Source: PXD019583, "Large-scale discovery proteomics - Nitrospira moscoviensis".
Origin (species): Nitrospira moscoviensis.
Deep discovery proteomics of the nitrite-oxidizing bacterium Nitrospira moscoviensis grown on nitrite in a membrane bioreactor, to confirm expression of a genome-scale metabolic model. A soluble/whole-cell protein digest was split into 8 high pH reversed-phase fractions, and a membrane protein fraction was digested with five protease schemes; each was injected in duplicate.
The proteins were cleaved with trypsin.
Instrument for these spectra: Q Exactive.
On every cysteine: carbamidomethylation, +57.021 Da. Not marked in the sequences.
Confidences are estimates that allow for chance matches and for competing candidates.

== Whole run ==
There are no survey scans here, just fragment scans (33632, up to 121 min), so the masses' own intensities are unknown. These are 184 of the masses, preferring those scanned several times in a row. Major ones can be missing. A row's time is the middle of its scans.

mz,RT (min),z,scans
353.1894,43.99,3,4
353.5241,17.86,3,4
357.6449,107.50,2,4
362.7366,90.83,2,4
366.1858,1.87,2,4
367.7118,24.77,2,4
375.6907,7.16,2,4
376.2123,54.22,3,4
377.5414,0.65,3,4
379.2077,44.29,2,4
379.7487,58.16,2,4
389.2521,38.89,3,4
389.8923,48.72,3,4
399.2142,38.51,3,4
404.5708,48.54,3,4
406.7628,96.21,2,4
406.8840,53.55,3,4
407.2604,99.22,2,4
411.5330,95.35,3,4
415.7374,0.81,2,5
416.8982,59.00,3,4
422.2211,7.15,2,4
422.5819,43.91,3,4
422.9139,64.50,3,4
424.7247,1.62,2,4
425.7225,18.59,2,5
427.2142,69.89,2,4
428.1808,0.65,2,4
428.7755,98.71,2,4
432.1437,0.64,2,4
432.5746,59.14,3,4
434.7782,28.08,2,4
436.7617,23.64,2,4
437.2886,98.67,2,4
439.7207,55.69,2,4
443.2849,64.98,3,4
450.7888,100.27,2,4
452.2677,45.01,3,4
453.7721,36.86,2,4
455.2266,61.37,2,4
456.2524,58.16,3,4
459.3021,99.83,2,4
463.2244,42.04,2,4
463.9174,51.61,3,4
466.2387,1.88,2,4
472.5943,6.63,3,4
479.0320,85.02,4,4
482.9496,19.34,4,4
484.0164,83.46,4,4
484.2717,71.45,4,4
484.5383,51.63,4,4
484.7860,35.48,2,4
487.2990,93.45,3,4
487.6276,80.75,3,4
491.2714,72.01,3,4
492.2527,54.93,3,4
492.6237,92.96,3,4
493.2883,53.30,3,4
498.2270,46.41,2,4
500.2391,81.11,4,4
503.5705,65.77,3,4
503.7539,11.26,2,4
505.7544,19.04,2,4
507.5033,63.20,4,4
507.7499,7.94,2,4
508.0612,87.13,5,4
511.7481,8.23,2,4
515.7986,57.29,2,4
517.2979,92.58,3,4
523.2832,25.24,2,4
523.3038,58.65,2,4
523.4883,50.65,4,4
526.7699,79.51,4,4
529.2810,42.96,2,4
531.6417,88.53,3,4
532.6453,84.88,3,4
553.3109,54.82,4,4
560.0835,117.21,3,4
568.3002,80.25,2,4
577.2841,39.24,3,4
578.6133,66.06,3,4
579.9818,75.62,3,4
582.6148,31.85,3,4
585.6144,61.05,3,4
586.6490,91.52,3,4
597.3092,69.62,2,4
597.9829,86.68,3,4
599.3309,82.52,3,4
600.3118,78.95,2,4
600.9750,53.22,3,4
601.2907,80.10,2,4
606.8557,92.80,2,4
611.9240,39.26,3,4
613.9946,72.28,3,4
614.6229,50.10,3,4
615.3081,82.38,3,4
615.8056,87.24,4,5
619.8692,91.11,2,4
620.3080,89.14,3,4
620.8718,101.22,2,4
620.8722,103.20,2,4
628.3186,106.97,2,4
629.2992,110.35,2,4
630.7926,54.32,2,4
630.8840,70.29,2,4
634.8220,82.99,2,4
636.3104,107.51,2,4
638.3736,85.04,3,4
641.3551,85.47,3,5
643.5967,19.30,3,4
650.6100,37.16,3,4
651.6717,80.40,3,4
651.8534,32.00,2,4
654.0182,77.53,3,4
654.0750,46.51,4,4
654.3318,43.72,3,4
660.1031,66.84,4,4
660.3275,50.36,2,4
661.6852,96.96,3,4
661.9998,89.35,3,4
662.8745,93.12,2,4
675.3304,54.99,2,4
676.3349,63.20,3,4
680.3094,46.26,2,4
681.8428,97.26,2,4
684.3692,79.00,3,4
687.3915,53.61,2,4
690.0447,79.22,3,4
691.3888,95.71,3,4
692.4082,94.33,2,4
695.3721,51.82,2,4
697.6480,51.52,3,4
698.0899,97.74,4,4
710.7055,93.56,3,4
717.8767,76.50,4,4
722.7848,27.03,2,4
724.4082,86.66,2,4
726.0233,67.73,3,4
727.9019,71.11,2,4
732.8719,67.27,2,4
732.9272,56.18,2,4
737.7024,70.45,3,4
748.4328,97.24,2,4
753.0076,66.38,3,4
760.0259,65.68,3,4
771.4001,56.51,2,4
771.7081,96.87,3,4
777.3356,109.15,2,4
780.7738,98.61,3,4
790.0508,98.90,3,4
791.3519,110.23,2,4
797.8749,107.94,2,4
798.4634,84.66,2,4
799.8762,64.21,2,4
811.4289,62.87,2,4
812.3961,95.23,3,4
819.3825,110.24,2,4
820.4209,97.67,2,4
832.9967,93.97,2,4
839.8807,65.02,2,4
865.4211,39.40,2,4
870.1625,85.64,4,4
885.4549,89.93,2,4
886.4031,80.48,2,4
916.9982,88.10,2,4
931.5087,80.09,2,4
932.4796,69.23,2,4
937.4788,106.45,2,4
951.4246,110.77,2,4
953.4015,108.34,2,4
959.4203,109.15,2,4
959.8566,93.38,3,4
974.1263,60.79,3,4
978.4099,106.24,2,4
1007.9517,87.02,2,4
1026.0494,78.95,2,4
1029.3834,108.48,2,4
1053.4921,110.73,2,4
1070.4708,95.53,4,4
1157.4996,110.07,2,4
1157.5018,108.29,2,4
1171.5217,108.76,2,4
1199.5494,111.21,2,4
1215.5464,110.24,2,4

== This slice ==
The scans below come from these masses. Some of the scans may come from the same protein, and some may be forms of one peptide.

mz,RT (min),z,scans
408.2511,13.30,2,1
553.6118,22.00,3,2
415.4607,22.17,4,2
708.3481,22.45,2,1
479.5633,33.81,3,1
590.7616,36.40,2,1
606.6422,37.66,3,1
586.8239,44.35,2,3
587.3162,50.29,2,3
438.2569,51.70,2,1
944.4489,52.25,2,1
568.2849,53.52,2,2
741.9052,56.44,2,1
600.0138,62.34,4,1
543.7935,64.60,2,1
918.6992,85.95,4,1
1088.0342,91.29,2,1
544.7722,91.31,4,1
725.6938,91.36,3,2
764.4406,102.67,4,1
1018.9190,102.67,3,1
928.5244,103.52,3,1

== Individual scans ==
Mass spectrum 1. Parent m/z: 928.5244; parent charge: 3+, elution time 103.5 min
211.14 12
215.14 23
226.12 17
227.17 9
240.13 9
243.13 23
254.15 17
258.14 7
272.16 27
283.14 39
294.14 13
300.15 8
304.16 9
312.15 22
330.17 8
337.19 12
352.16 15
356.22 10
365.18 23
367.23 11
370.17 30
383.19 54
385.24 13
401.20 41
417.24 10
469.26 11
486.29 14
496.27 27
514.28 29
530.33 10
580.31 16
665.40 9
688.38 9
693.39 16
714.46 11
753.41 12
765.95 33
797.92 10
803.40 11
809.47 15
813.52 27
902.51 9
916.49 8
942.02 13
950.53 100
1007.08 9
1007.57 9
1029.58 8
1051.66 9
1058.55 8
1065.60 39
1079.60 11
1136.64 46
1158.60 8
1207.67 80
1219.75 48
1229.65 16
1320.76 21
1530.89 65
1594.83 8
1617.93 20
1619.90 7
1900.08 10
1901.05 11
Top hit: EISALLGSLPGQSPLIAAHDVALLIER (99%)
From: Uncharacterized protein (NITMOv2_1138, A0A0K2G9N3)
Peak assignments: internal LP (211.14), a2 (215.14), internal LL (227.17), internal LGS-18 (240.13), b2 (243.13), internal ISA-18 (254.15), internal LGS (258.14), internal ISA (272.16), internal PGQ (283.14), y2 (304.16), b3-18 (312.15), b3 (330.17), internal HDV (352.16), internal LIE (356.22), internal PGQS (370.17), b4-18 (383.19), internal ISAL (385.24), b4 (401.20), y3 (417.24), a5 (486.29), b5-18 (496.27), b5 (514.28), y4 (530.33), internal PGQSPL (580.31), b8-18 (753.41), y14(2+) (765.95), y15(2+) (809.47), y7 (813.52), y18-17(2+) (942.02), y18(2+) (950.53), y19(2+) (1007.08), y9 (1065.60), y10 (1136.64), y11 (1207.67), y12 (1320.76), y14 (1530.89), y15 (1617.93)

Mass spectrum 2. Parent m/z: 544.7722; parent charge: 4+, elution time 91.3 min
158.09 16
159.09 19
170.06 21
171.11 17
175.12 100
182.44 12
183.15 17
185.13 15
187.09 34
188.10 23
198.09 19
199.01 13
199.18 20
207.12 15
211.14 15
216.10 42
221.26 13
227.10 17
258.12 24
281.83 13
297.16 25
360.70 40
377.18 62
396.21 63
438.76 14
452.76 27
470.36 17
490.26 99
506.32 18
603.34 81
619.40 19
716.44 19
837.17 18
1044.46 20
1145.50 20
Top hit: NTVFMVTHDVDEAILLSDR with an M+1 precursor (90%)
From: ABC transporter, ATP-binding protein NrtD (NITMOv2_1273, A0A0K2G9Q5)
Peak assignments: y1-17 (158.09), y1 (175.12), internal AI (185.13), a2 (188.10), b2-18 (198.09), b2 (216.10), b3-18 (297.16), y3 (377.18), y4 (490.26), y5 (603.34)

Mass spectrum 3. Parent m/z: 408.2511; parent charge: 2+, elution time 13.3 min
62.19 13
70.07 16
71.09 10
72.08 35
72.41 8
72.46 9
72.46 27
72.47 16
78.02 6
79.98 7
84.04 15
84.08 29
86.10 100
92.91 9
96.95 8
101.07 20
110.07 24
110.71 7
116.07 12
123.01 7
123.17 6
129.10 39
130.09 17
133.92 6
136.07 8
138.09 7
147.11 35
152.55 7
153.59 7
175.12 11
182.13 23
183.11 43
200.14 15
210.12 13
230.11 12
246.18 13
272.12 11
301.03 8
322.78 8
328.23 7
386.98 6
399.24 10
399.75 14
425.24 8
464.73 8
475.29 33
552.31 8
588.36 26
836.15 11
Top hit: QVLTQVK (75%)
From: HyfR-type DNA-binding transcriptional activator (Modular protein) (NITMOv2_0435, A0A0K2G7B6), if the peptide is right
Peak assignments: imm V (72.08), imm Q-17 (84.04), imm K-17 (84.08), imm L/I (86.10), a1 (101.07), y1-18 (129.10), y1-17 (130.09), y1 (147.11), a2 (200.14), b2-18 (210.12), internal TQ (230.11), y2 (246.18), p-18(2+) (399.24), p-17(2+) (399.75), b4-17 (425.24), y4 (475.29), b5-18 (552.31), y5 (588.36)

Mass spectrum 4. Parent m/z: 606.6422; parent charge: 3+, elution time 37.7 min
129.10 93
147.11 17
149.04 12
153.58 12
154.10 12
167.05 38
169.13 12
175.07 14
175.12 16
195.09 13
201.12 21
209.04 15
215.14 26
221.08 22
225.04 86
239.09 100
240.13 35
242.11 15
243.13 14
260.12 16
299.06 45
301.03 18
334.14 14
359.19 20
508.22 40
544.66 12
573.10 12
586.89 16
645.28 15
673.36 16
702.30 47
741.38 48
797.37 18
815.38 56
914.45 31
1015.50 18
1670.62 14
Top hit: IEKGEFVTVIGHSGCGK (99%)
From: ABC transporter, ATP-binding protein NrtD (NITMOv2_1273, A0A0K2G9Q5)
Peak assignments: y1-18 (129.10), y1 (147.11), a2 (215.14), b2 (243.13), internal GEF (334.14), y5 (508.22), y6 (645.28), y7 (702.30), y8-18 (797.37), y8 (815.38), y9 (914.45), y10 (1015.50)

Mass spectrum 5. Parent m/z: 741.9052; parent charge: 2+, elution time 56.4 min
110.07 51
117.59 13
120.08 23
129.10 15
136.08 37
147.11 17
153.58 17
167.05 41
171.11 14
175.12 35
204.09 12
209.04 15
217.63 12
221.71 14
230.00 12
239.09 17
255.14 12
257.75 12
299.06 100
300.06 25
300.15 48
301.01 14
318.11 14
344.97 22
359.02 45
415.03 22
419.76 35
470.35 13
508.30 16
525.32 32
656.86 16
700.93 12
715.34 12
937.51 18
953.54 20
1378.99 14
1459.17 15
Top hit: IGEMVDVTIPRPR (99%)
From: ABC transporter, ATP-binding protein NrtD (NITMOv2_1273, A0A0K2G9Q5)
Peak assignments: b2 (171.11), y1 (175.12), y2-17 (255.14), b3 (300.15), internal GEM (318.11), y7(2+) (419.76), y4-17 (508.30), y4 (525.32)

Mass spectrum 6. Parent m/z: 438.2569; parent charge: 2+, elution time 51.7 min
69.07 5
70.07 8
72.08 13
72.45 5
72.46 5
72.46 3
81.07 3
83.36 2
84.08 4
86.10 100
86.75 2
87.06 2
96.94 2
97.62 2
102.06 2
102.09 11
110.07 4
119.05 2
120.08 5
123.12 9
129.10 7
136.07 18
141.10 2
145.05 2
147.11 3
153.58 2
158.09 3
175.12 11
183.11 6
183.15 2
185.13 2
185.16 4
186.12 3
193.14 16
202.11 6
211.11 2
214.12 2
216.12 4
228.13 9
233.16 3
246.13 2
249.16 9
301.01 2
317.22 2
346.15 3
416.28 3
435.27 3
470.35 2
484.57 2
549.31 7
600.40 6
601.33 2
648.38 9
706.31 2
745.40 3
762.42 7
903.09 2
Top hit: INVNFLR (99%)
From: Spore protein YkvP/CgeB glycosyl transferase-like domain-containing protein (NITMOv2_3504, A0A0K2GG22)
Peak assignments: imm V (72.08), imm L/I (86.10), imm N (87.06), imm F (120.08), y1-17 (158.09), y1 (175.12), internal NV-28 (186.12), b2-17 (211.11), internal NV (214.12), b2 (228.13), y3 (435.27), y4 (549.31), y5 (648.38), y6-17 (745.40), y6 (762.42)

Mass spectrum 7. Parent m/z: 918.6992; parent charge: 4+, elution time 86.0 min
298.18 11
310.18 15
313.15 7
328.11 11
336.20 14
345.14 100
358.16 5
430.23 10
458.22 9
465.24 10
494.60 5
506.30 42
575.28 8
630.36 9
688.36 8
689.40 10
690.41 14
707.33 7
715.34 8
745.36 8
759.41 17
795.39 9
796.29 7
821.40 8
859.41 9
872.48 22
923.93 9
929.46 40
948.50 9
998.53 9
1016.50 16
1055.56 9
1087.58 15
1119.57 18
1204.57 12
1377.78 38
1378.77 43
Top hit: VHVLDFDKEEEFVEEVPVTPQSTSPSDEAIAAR with an M+1 precursor (60%)
From: HyfR-type DNA-binding transcriptional activator (Modular protein) (NITMOv2_0435, A0A0K2G7B6), if the peptide is right
Peak assignments: b3 (336.20), y9(2+) (465.24), y6 (630.36), y14(2+) (715.34), y9 (929.46), y10 (1016.50), y12 (1204.57)

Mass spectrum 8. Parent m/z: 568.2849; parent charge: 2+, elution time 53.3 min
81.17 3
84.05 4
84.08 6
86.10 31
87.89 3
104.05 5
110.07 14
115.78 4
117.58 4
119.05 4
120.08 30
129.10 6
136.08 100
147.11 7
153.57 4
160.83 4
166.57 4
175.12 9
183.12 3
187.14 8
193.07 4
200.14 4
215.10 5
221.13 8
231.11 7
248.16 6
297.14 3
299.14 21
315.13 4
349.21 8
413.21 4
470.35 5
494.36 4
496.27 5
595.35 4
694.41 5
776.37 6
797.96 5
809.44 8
Top hit: YYDVVFTTK (99%)
From: Spore protein YkvP/CgeB glycosyl transferase-like domain-containing protein (NITMOv2_3504, A0A0K2GG22)
Peak assignments: imm K-17 (84.08), imm F (120.08), y1-18 (129.10), imm Y (136.08), y1 (147.11), internal DV (215.10), y2 (248.16), a2 (299.14), y3 (349.21), y4 (496.27), y5 (595.35), y6 (694.41), y7 (809.44)

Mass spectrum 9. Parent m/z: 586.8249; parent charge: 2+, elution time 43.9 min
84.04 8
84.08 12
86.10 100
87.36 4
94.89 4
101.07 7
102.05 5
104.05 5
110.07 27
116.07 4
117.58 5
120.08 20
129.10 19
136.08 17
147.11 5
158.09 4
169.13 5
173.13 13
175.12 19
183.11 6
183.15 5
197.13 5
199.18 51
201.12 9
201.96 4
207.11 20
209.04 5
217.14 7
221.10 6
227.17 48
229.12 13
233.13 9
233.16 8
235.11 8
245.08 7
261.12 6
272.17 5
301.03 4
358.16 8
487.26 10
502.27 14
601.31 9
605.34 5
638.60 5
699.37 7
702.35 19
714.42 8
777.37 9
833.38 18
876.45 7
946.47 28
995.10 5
Top hit: ILLMTNGPSAR (99%)
From: ABC transporter, ATP-binding protein NrtD (NITMOv2_1273, A0A0K2G9Q5)
Peak assignments: imm L/I (86.10), imm M (104.05), y1-17 (158.09), y1 (175.12), a2 (199.18), b2 (227.17), y5 (487.26), y7 (702.35), y8 (833.38), y9 (946.47)

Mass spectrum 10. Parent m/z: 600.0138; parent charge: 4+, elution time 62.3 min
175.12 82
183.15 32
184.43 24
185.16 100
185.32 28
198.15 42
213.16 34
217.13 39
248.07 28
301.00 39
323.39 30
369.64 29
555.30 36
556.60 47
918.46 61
Top hit: LVSCSEDDMFASHGHSIWYR (55%)
From: Spore protein YkvP/CgeB glycosyl transferase-like domain-containing protein (NITMOv2_3504, A0A0K2GG22), if the peptide is right
Peak assignments: y1 (175.12), a2 (185.16), b2 (213.16), internal SC (248.07), y7 (918.46)

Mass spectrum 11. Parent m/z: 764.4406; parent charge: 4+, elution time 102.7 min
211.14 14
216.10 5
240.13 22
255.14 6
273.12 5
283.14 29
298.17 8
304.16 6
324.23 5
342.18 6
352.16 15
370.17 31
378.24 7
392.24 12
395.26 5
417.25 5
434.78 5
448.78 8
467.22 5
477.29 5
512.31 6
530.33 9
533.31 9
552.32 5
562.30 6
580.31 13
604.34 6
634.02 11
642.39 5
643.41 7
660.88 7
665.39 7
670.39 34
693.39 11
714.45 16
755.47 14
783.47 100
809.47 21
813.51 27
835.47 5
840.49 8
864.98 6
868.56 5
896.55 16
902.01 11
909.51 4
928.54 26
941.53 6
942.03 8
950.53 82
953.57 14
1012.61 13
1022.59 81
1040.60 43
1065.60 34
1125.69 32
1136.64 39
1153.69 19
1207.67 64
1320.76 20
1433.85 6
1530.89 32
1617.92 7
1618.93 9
Top hit: LREISALLGSLPGQSPLIAAHDVALLIER with an M+2 precursor (99%)
From: Uncharacterized protein (NITMOv2_1138, A0A0K2G9N3)
Peak assignments: internal LP (211.14), internal QS (216.10), internal GQS (273.12), internal PGQ (283.14), internal SLP (298.17), y2 (304.16), internal PLI (324.23), internal HDV (352.16), internal PGQS (370.17), b7(2+) (392.24), internal PLIA (395.26), y3 (417.25), b8(2+) (448.78), internal PGQSP (467.22), b9(2+) (477.29), b4 (512.31), y4 (530.33), y9(2+) (533.31), internal PGQSPL (580.31), y11(2+) (604.34), y18(3+) (634.02), a6 (642.39), y5 (643.41), y12(2+) (660.88), b6 (670.39), y6 (714.45), a7 (755.47), b7 (783.47), y15(2+) (809.47), y7 (813.51), y16-17(2+) (864.98), a8 (868.56), b8 (896.55), y17(2+) (902.01), y8 (928.54), y18-18(2+) (941.53), y18-18(2+) isotope (942.03), y18(2+) (950.53), b9 (953.57), a10 (1012.61), b10-18 (1022.59), b10 (1040.60), y9 (1065.60), a11 (1125.69), y10 (1136.64), b11 (1153.69), y11 (1207.67), y12 (1320.76), y13 (1433.85), y14 (1530.89), y15 (1617.92), y15 isotope (1618.93)

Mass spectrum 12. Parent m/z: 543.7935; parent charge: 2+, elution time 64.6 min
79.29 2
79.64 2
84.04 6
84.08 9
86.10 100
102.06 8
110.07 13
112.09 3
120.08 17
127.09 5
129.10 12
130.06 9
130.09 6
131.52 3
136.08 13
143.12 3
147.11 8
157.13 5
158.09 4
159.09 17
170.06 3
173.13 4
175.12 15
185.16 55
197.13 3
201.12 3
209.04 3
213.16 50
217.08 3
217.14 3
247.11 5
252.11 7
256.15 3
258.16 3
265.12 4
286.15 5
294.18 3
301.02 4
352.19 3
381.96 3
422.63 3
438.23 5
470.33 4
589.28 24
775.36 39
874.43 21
Top hit: VLVWGNGWR (99%)
From: Spore protein YkvP/CgeB glycosyl transferase-like domain-containing protein (NITMOv2_3504, A0A0K2GG22)
Peak assignments: imm L/I (86.10), imm R-17 (112.09), y1-17 (158.09), imm W (159.09), y1 (175.12), a2 (185.16), b2 (213.16), internal VW-28 (258.16), internal VW (286.15), y5 (589.28), y6 (775.36), y7 (874.43)

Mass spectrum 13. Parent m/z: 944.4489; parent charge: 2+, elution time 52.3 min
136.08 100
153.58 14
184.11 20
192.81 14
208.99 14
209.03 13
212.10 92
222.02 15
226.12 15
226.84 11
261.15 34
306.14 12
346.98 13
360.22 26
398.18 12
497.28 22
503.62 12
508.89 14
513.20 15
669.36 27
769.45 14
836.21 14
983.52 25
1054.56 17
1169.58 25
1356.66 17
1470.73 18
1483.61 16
Top hit: SAYPNWDASQVTAHVNK (90%)
From: ABC transporter, ATP-binding protein NrtD (NITMOv2_1273, A0A0K2G9Q5)
Peak assignments: imm Y (136.08), internal PN-28 (184.11), internal PN (212.10), y2 (261.15), y3 (360.22), internal PNW (398.18), y4 (497.28), internal PNWD (513.20), y6 (669.36), y9 (983.52), y10 (1054.56), y11 (1169.58)

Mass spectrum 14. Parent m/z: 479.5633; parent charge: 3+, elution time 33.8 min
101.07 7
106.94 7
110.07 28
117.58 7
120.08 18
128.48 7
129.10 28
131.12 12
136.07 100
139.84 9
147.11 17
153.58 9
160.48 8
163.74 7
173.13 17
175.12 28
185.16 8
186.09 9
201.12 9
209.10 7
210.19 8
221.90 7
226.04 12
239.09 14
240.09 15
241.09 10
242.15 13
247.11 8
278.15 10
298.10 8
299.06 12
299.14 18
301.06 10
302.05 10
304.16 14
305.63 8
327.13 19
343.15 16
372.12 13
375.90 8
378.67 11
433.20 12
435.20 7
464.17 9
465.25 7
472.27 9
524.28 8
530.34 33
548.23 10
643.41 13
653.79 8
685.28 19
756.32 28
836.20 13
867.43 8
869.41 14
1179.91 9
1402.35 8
Top hit: IQYYLAHDEER (99%)
From: Spore protein YkvP/CgeB glycosyl transferase-like domain-containing protein (NITMOv2_3504, A0A0K2GG22)
Peak assignments: imm Q (101.07), imm H (110.07), imm Y (136.07), y1 (175.12), b2 (242.15), y2 (304.16), y5(2+) (343.15), y6(2+) (378.67), y3 (433.20), y7(2+) (435.20), y4 (548.23), y10-17(2+) (653.79), y5 (685.28), y6 (756.32), y7 (869.41)

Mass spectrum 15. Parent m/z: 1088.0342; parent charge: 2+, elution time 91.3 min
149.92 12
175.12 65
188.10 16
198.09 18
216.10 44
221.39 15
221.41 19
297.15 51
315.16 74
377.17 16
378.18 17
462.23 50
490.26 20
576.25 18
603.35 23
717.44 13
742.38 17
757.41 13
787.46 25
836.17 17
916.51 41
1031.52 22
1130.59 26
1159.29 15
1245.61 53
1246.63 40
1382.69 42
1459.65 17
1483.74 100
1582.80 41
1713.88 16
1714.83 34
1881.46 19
Top hit: NTVFMVTHDVDEAILLSDR (99%)
From: ABC transporter, ATP-binding protein NrtD (NITMOv2_1273, A0A0K2G9Q5)
Peak assignments: y1 (175.12), a2 (188.10), b2-18 (198.09), b2 (216.10), b3-18 (297.15), b3 (315.16), internal VFM (378.18), b4 (462.23), y4 (490.26), b5-17 (576.25), y5 (603.35), y13(2+) (742.38), y7 (787.46), y8 (916.51), y9 (1031.52), y10 (1130.59), y11 (1245.61), y12 (1382.69), b13 (1459.65), y13 (1483.74), y14 (1582.80)

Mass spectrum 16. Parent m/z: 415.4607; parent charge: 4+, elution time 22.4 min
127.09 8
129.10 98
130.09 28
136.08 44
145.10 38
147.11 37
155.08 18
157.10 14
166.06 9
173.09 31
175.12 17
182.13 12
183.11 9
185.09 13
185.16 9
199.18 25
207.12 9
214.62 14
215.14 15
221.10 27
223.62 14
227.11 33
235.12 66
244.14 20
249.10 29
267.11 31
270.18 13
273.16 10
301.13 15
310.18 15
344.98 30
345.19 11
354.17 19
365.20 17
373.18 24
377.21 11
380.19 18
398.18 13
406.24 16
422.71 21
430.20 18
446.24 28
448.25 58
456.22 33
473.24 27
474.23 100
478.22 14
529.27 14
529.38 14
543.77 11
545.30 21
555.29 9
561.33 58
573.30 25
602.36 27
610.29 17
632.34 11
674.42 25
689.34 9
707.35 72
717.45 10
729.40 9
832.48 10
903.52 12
Top hit: SRETVIEHPHYYK (99%)
From: ABC transporter, ATP-binding protein NrtD (NITMOv2_1273, A0A0K2G9Q5)
Peak assignments: y1-18 (129.10), y1-17 (130.09), imm Y (136.08), y1 (147.11), b2-17 (227.11), b2 (244.14), y2 (310.18), a3 (345.19), b3 (373.18), internal IEH (380.19), internal PHY (398.18), y6(2+) (422.71), a4 (446.24), b4-18 (456.22), y3 (473.24), b4 (474.23), y7-18(2+) (478.22), y8(2+) (543.77), a5 (545.30), b5-18 (555.29), b5 (573.30), y4 (610.29), y5 (707.35)

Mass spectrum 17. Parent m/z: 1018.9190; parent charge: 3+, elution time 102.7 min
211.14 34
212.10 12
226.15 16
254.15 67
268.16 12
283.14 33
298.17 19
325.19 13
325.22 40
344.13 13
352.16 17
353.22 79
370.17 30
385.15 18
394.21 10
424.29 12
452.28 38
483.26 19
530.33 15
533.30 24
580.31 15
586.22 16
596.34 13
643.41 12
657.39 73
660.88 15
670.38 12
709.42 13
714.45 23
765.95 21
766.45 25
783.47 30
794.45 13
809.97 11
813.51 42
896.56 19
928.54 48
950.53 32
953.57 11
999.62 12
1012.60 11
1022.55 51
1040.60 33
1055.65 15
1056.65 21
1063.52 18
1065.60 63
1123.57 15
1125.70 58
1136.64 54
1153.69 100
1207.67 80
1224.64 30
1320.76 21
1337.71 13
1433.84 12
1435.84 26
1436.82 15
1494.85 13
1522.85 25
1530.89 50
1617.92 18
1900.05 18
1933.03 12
Top hit: LREISALLGSLPGQSPLIAAHDVALLIER with an M+2 precursor (99%)
From: Uncharacterized protein (NITMOv2_1138, A0A0K2G9N3)
Peak assignments: internal LP (211.14), internal LPG (268.16), internal PGQ (283.14), internal SLP (298.17), internal HDV (352.16), internal PGQS (370.17), y4 (530.33), y9(2+) (533.30), internal PGQSPL (580.31), y5 (643.41), y12(2+) (660.88), b6 (670.38), b14-18(2+) (709.42), y6 (714.45), y14(2+) (765.95), b7-17 (766.45), b7 (783.47), y7 (813.51), b8 (896.56), y8 (928.54), y18(2+) (950.53), b9 (953.57), b10 (1040.60), y9 (1065.60), a11 (1125.70), y10 (1136.64), b11 (1153.69), y11 (1207.67), y12 (1320.76), y13 (1433.84), b14 (1435.84), a15 (1494.85), b15 (1522.85), y14 (1530.89), y15 (1617.92), y18 (1900.05)

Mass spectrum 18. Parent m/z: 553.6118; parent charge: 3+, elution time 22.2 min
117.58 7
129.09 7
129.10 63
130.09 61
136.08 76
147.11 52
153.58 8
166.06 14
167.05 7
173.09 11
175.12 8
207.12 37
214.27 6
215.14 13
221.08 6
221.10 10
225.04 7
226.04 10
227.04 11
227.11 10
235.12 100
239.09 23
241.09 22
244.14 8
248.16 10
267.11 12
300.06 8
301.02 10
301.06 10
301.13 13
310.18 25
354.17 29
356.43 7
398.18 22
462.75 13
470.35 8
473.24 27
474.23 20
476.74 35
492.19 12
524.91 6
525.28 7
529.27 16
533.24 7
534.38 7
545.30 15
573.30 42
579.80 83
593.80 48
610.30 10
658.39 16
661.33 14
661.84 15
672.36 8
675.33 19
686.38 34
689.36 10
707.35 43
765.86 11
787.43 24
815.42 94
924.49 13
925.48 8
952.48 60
The same neutral mass as scan 16, at another charge and at about the same time. The peaks in common include scan 16's b2, b4, b5, y1, y2, y3, y4 and y5.
Top hit: SRETVIEHPHYYK (99%)
From: ABC transporter, ATP-binding protein NrtD (NITMOv2_1273, A0A0K2G9Q5)
Peak assignments: y1-18 (129.10), y1-17 (130.09), imm Y (136.08), y1 (147.11), internal HP-28 (207.12), b2-17 (227.11), internal HP (235.12), b2 (244.14), internal EH (267.11), internal HY (301.13), y2 (310.18), y5(2+) (354.17), internal PHY (398.18), y3 (473.24), b4 (474.23), b8(2+) (476.74), b9(2+) (525.28), a5 (545.30), b5 (573.30), b10(2+) (593.80), y4 (610.30), a6 (658.39), b11(2+) (675.33), b6 (686.38), y5 (707.35), a7 (787.43), b7 (815.42), a8 (924.49), b8 (952.48)

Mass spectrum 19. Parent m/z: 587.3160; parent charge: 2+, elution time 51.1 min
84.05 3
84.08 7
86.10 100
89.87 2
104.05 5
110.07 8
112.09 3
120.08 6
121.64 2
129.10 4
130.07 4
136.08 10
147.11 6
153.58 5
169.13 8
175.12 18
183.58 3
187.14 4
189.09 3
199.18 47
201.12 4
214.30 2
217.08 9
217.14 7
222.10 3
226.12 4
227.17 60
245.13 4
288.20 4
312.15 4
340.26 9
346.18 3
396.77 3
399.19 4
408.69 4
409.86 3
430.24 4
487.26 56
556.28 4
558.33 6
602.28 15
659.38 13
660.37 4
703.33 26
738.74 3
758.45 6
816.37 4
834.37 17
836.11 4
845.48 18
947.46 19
Against scan 9, this peptide measures about 0.98 Da heavier. Shared peaks include scan 9's b2, y1 and y5. Moved by the same mass: that scan's y7 to 703.33, y8 to 834.37, y9 to 947.46.
Top hit: ILLMTN[+0.9840]GPSAR (99%)
From: ABC transporter, ATP-binding protein NrtD (NITMOv2_1273, A0A0K2G9Q5)
Peak assignments: imm L/I (86.10), imm M (104.05), imm R-17 (112.09), y1 (175.12), internal TN[+0.9840]-28 (189.09), a2 (199.18), internal TN[+0.9840] (217.08), internal LM-28 (217.14), b2 (227.17), internal LM (245.13), b3 (340.26), internal LMT (346.18), y8-18(2+) (408.69), y4 (430.24), y5 (487.26), y6 (602.28), y7 (703.33), y8-18 (816.37), y8 (834.37), y9 (947.46)

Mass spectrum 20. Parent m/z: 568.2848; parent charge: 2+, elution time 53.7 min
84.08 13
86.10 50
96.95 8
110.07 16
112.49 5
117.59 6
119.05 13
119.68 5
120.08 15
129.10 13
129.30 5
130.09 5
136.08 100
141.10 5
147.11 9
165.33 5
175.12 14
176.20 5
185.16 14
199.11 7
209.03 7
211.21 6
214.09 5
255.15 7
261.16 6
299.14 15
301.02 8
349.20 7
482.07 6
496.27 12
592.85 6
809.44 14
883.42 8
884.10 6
The same precursor as scan 8 and at about the same time. The peaks in common include that scan's y1, y3, y4 and y7.
Top hit: YYDVVFTTK (98%)
From: Spore protein YkvP/CgeB glycosyl transferase-like domain-containing protein (NITMOv2_3504, A0A0K2GG22)
Peak assignments: imm K-17 (84.08), imm F (120.08), y1-18 (129.10), y1-17 (130.09), imm Y (136.08), y1 (147.11), a2 (299.14), y3 (349.20), y4 (496.27), y7 (809.44)

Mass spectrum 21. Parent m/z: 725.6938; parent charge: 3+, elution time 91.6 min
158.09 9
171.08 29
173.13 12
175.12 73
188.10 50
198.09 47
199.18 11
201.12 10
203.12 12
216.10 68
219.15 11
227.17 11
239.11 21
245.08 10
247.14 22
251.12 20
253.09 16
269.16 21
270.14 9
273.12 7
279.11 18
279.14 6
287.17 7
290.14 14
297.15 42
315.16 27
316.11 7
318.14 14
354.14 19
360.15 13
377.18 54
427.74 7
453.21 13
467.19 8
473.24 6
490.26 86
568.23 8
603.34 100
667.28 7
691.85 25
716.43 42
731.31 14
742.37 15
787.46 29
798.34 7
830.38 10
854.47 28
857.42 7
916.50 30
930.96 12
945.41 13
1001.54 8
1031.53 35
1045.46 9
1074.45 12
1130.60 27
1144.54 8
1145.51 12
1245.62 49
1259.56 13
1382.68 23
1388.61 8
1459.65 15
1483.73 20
Same neutral mass as scan 15, in a different charge state and at about the same time. Shared peaks include scan 15's y7, y8, y9, y10, y11, y12, y13 and y13(2+).
Top hit: NTVFMVTHDVDEAILLSDR (99%)
From: ABC transporter, ATP-binding protein NrtD (NITMOv2_1273, A0A0K2G9Q5)
Peak assignments: y1-17 (158.09), internal TV-28 (173.13), y1 (175.12), a2 (188.10), b2-18 (198.09), internal IL-28 (199.18), internal TV (201.12), b2 (216.10), internal VF-28 (219.15), internal IL (227.17), internal TH (239.11), internal DE (245.08), internal VF (247.14), internal FM-28 (251.12), internal HD (253.09), y2-17 (273.12), internal FM (279.11), a3 (287.17), y2 (290.14), b3-18 (297.15), b3 (315.16), internal DEA (316.11), internal THD (354.14), y3-17 (360.15), y3 (377.18), internal VTHD (453.21), internal HDVD (467.19), y4-17 (473.24), y4 (490.26), y5 (603.34), y12(2+) (691.85), y6 (716.43), y13(2+) (742.37), y7 (787.46), y15(2+) (857.42), y8 (916.50), y16(2+) (930.96), y9 (1031.53), b9 (1045.46), y10 (1130.60), b10 (1144.54), y11 (1245.62), b11 (1259.56), y12 (1382.68), b12 (1388.61), b13 (1459.65), y13 (1483.73)

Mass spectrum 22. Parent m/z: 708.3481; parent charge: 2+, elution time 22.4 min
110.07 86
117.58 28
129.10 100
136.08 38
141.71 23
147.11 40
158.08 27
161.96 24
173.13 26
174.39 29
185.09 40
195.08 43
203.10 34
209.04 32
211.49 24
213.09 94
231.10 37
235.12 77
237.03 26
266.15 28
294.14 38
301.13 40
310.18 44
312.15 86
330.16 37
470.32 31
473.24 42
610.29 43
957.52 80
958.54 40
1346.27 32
Relative to scan 18, the neutral mass is about 243.13 Da lighter. The peaks in common include that scan's y1, y2, y3 and y4. Moved by the same mass: scan 18's b4 to 231.10 (b2 here), b5 to 330.16 (b3 here).
Top hit: ETVIEHPHYYK (99%)
From: ABC transporter, ATP-binding protein NrtD (NITMOv2_1273, A0A0K2G9Q5)
Peak assignments: imm H (110.07), y1-18 (129.10), imm Y (136.08), y1 (147.11), a2 (203.10), b2-18 (213.09), b2 (231.10), internal HP (235.12), internal HY (301.13), y2 (310.18), b3-18 (312.15), b3 (330.16), y3 (473.24), y4 (610.29)

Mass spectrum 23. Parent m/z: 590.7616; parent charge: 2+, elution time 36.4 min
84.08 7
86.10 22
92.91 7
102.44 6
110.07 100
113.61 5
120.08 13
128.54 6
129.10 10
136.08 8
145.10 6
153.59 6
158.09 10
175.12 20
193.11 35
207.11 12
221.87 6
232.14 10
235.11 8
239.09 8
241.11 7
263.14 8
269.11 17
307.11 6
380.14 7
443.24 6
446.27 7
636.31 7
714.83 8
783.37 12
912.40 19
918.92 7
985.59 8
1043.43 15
Top hit: HMEFFQEGR (99%)
From: Spore protein YkvP/CgeB glycosyl transferase-like domain-containing protein (NITMOv2_3504, A0A0K2GG22)
Peak assignments: imm H (110.07), imm F (120.08), y1-17 (158.09), y1 (175.12), y2 (232.14), a2 (241.11), b2 (269.11), b3-18 (380.14), y5 (636.31), y6 (783.37)

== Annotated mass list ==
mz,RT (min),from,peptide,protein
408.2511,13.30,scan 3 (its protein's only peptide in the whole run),QVLTQVK (uncertain),"HyfR-type DNA-binding transcriptional activator (Modular protein) (A0A0K2G7B6), if the peptide is right (rests on one peptide)"
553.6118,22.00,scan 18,SRETVIEHPHYYK,"ABC transporter, ATP-binding protein NrtD (A0A0K2G9Q5)"
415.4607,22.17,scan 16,SRETVIEHPHYYK,"ABC transporter, ATP-binding protein NrtD (A0A0K2G9Q5)"
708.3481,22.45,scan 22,ETVIEHPHYYK,"ABC transporter, ATP-binding protein NrtD (A0A0K2G9Q5)"
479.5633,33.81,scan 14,IQYYLAHDEER,Spore protein YkvP/CgeB glycosyl transferase-like domain-containing protein (A0A0K2GG22)
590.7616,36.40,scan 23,HMEFFQEGR,Spore protein YkvP/CgeB glycosyl transferase-like domain-containing protein (A0A0K2GG22)
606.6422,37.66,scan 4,IEKGEFVTVIGHSGCGK,"ABC transporter, ATP-binding protein NrtD (A0A0K2G9Q5)"
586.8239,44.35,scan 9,ILLMTNGPSAR,"ABC transporter, ATP-binding protein NrtD (A0A0K2G9Q5)"
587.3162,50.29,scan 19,ILLMTN[+0.9840]GPSAR,"ABC transporter, ATP-binding protein NrtD (A0A0K2G9Q5)"
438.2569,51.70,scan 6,INVNFLR,Spore protein YkvP/CgeB glycosyl transferase-like domain-containing protein (A0A0K2GG22)
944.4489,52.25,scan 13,SAYPNWDASQVTAHVNK,"ABC transporter, ATP-binding protein NrtD (A0A0K2G9Q5)"
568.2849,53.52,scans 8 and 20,YYDVVFTTK,Spore protein YkvP/CgeB glycosyl transferase-like domain-containing protein (A0A0K2GG22)
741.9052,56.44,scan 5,IGEMVDVTIPRPR,"ABC transporter, ATP-binding protein NrtD (A0A0K2G9Q5)"
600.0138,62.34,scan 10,LVSCSEDDMFASHGHSIWYR (uncertain),"Spore protein YkvP/CgeB glycosyl transferase-like domain-containing protein (A0A0K2GG22), if the peptide is right"
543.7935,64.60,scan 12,VLVWGNGWR,Spore protein YkvP/CgeB glycosyl transferase-like domain-containing protein (A0A0K2GG22)
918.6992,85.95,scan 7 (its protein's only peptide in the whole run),VHVLDFDKEEEFVEEVPVTPQSTSPSDEAIAAR with an M+1 precursor (uncertain),"HyfR-type DNA-binding transcriptional activator (Modular protein) (A0A0K2G7B6), if the peptide is right (rests on one peptide)"
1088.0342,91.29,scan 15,NTVFMVTHDVDEAILLSDR,"ABC transporter, ATP-binding protein NrtD (A0A0K2G9Q5)"
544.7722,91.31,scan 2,NTVFMVTHDVDEAILLSDR with an M+1 precursor,"ABC transporter, ATP-binding protein NrtD (A0A0K2G9Q5)"
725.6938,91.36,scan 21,NTVFMVTHDVDEAILLSDR,"ABC transporter, ATP-binding protein NrtD (A0A0K2G9Q5)"
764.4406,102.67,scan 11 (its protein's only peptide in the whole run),LREISALLGSLPGQSPLIAAHDVALLIER with an M+2 precursor,Uncharacterized protein (A0A0K2G9N3) (rests on one peptide)
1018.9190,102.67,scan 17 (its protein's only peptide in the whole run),LREISALLGSLPGQSPLIAAHDVALLIER with an M+2 precursor,Uncharacterized protein (A0A0K2G9N3) (rests on one peptide)
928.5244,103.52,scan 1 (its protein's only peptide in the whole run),EISALLGSLPGQSPLIAAHDVALLIER,Uncharacterized protein (A0A0K2G9N3) (rests on one peptide)

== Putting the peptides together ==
- Scans 1, 11 and 17: 2 peptides of Uncharacterized protein (NITMOv2_1138, A0A0K2G9N3). These scans cover residues 91-119 of its 127 residues.
- Scans 2, 4, 5, 9, 13, 15, 16, 18, 19, 21 and 22: 7 peptides of ABC transporter, ATP-binding protein NrtD (NITMOv2_1273, A0A0K2G9Q5). These scans cover residues 32-48, 105-121 and 190-245 of its 280 residues.
- Scans 6, 8, 12, 14, 20 and 23: 5 peptides of Spore protein YkvP/CgeB glycosyl transferase-like domain-containing protein (NITMOv2_3504, A0A0K2GG22). These scans cover residues 131-139, 207-215, 245-251, 280-288 and 303-313 of its 350 residues. Scan 10 may belong here too.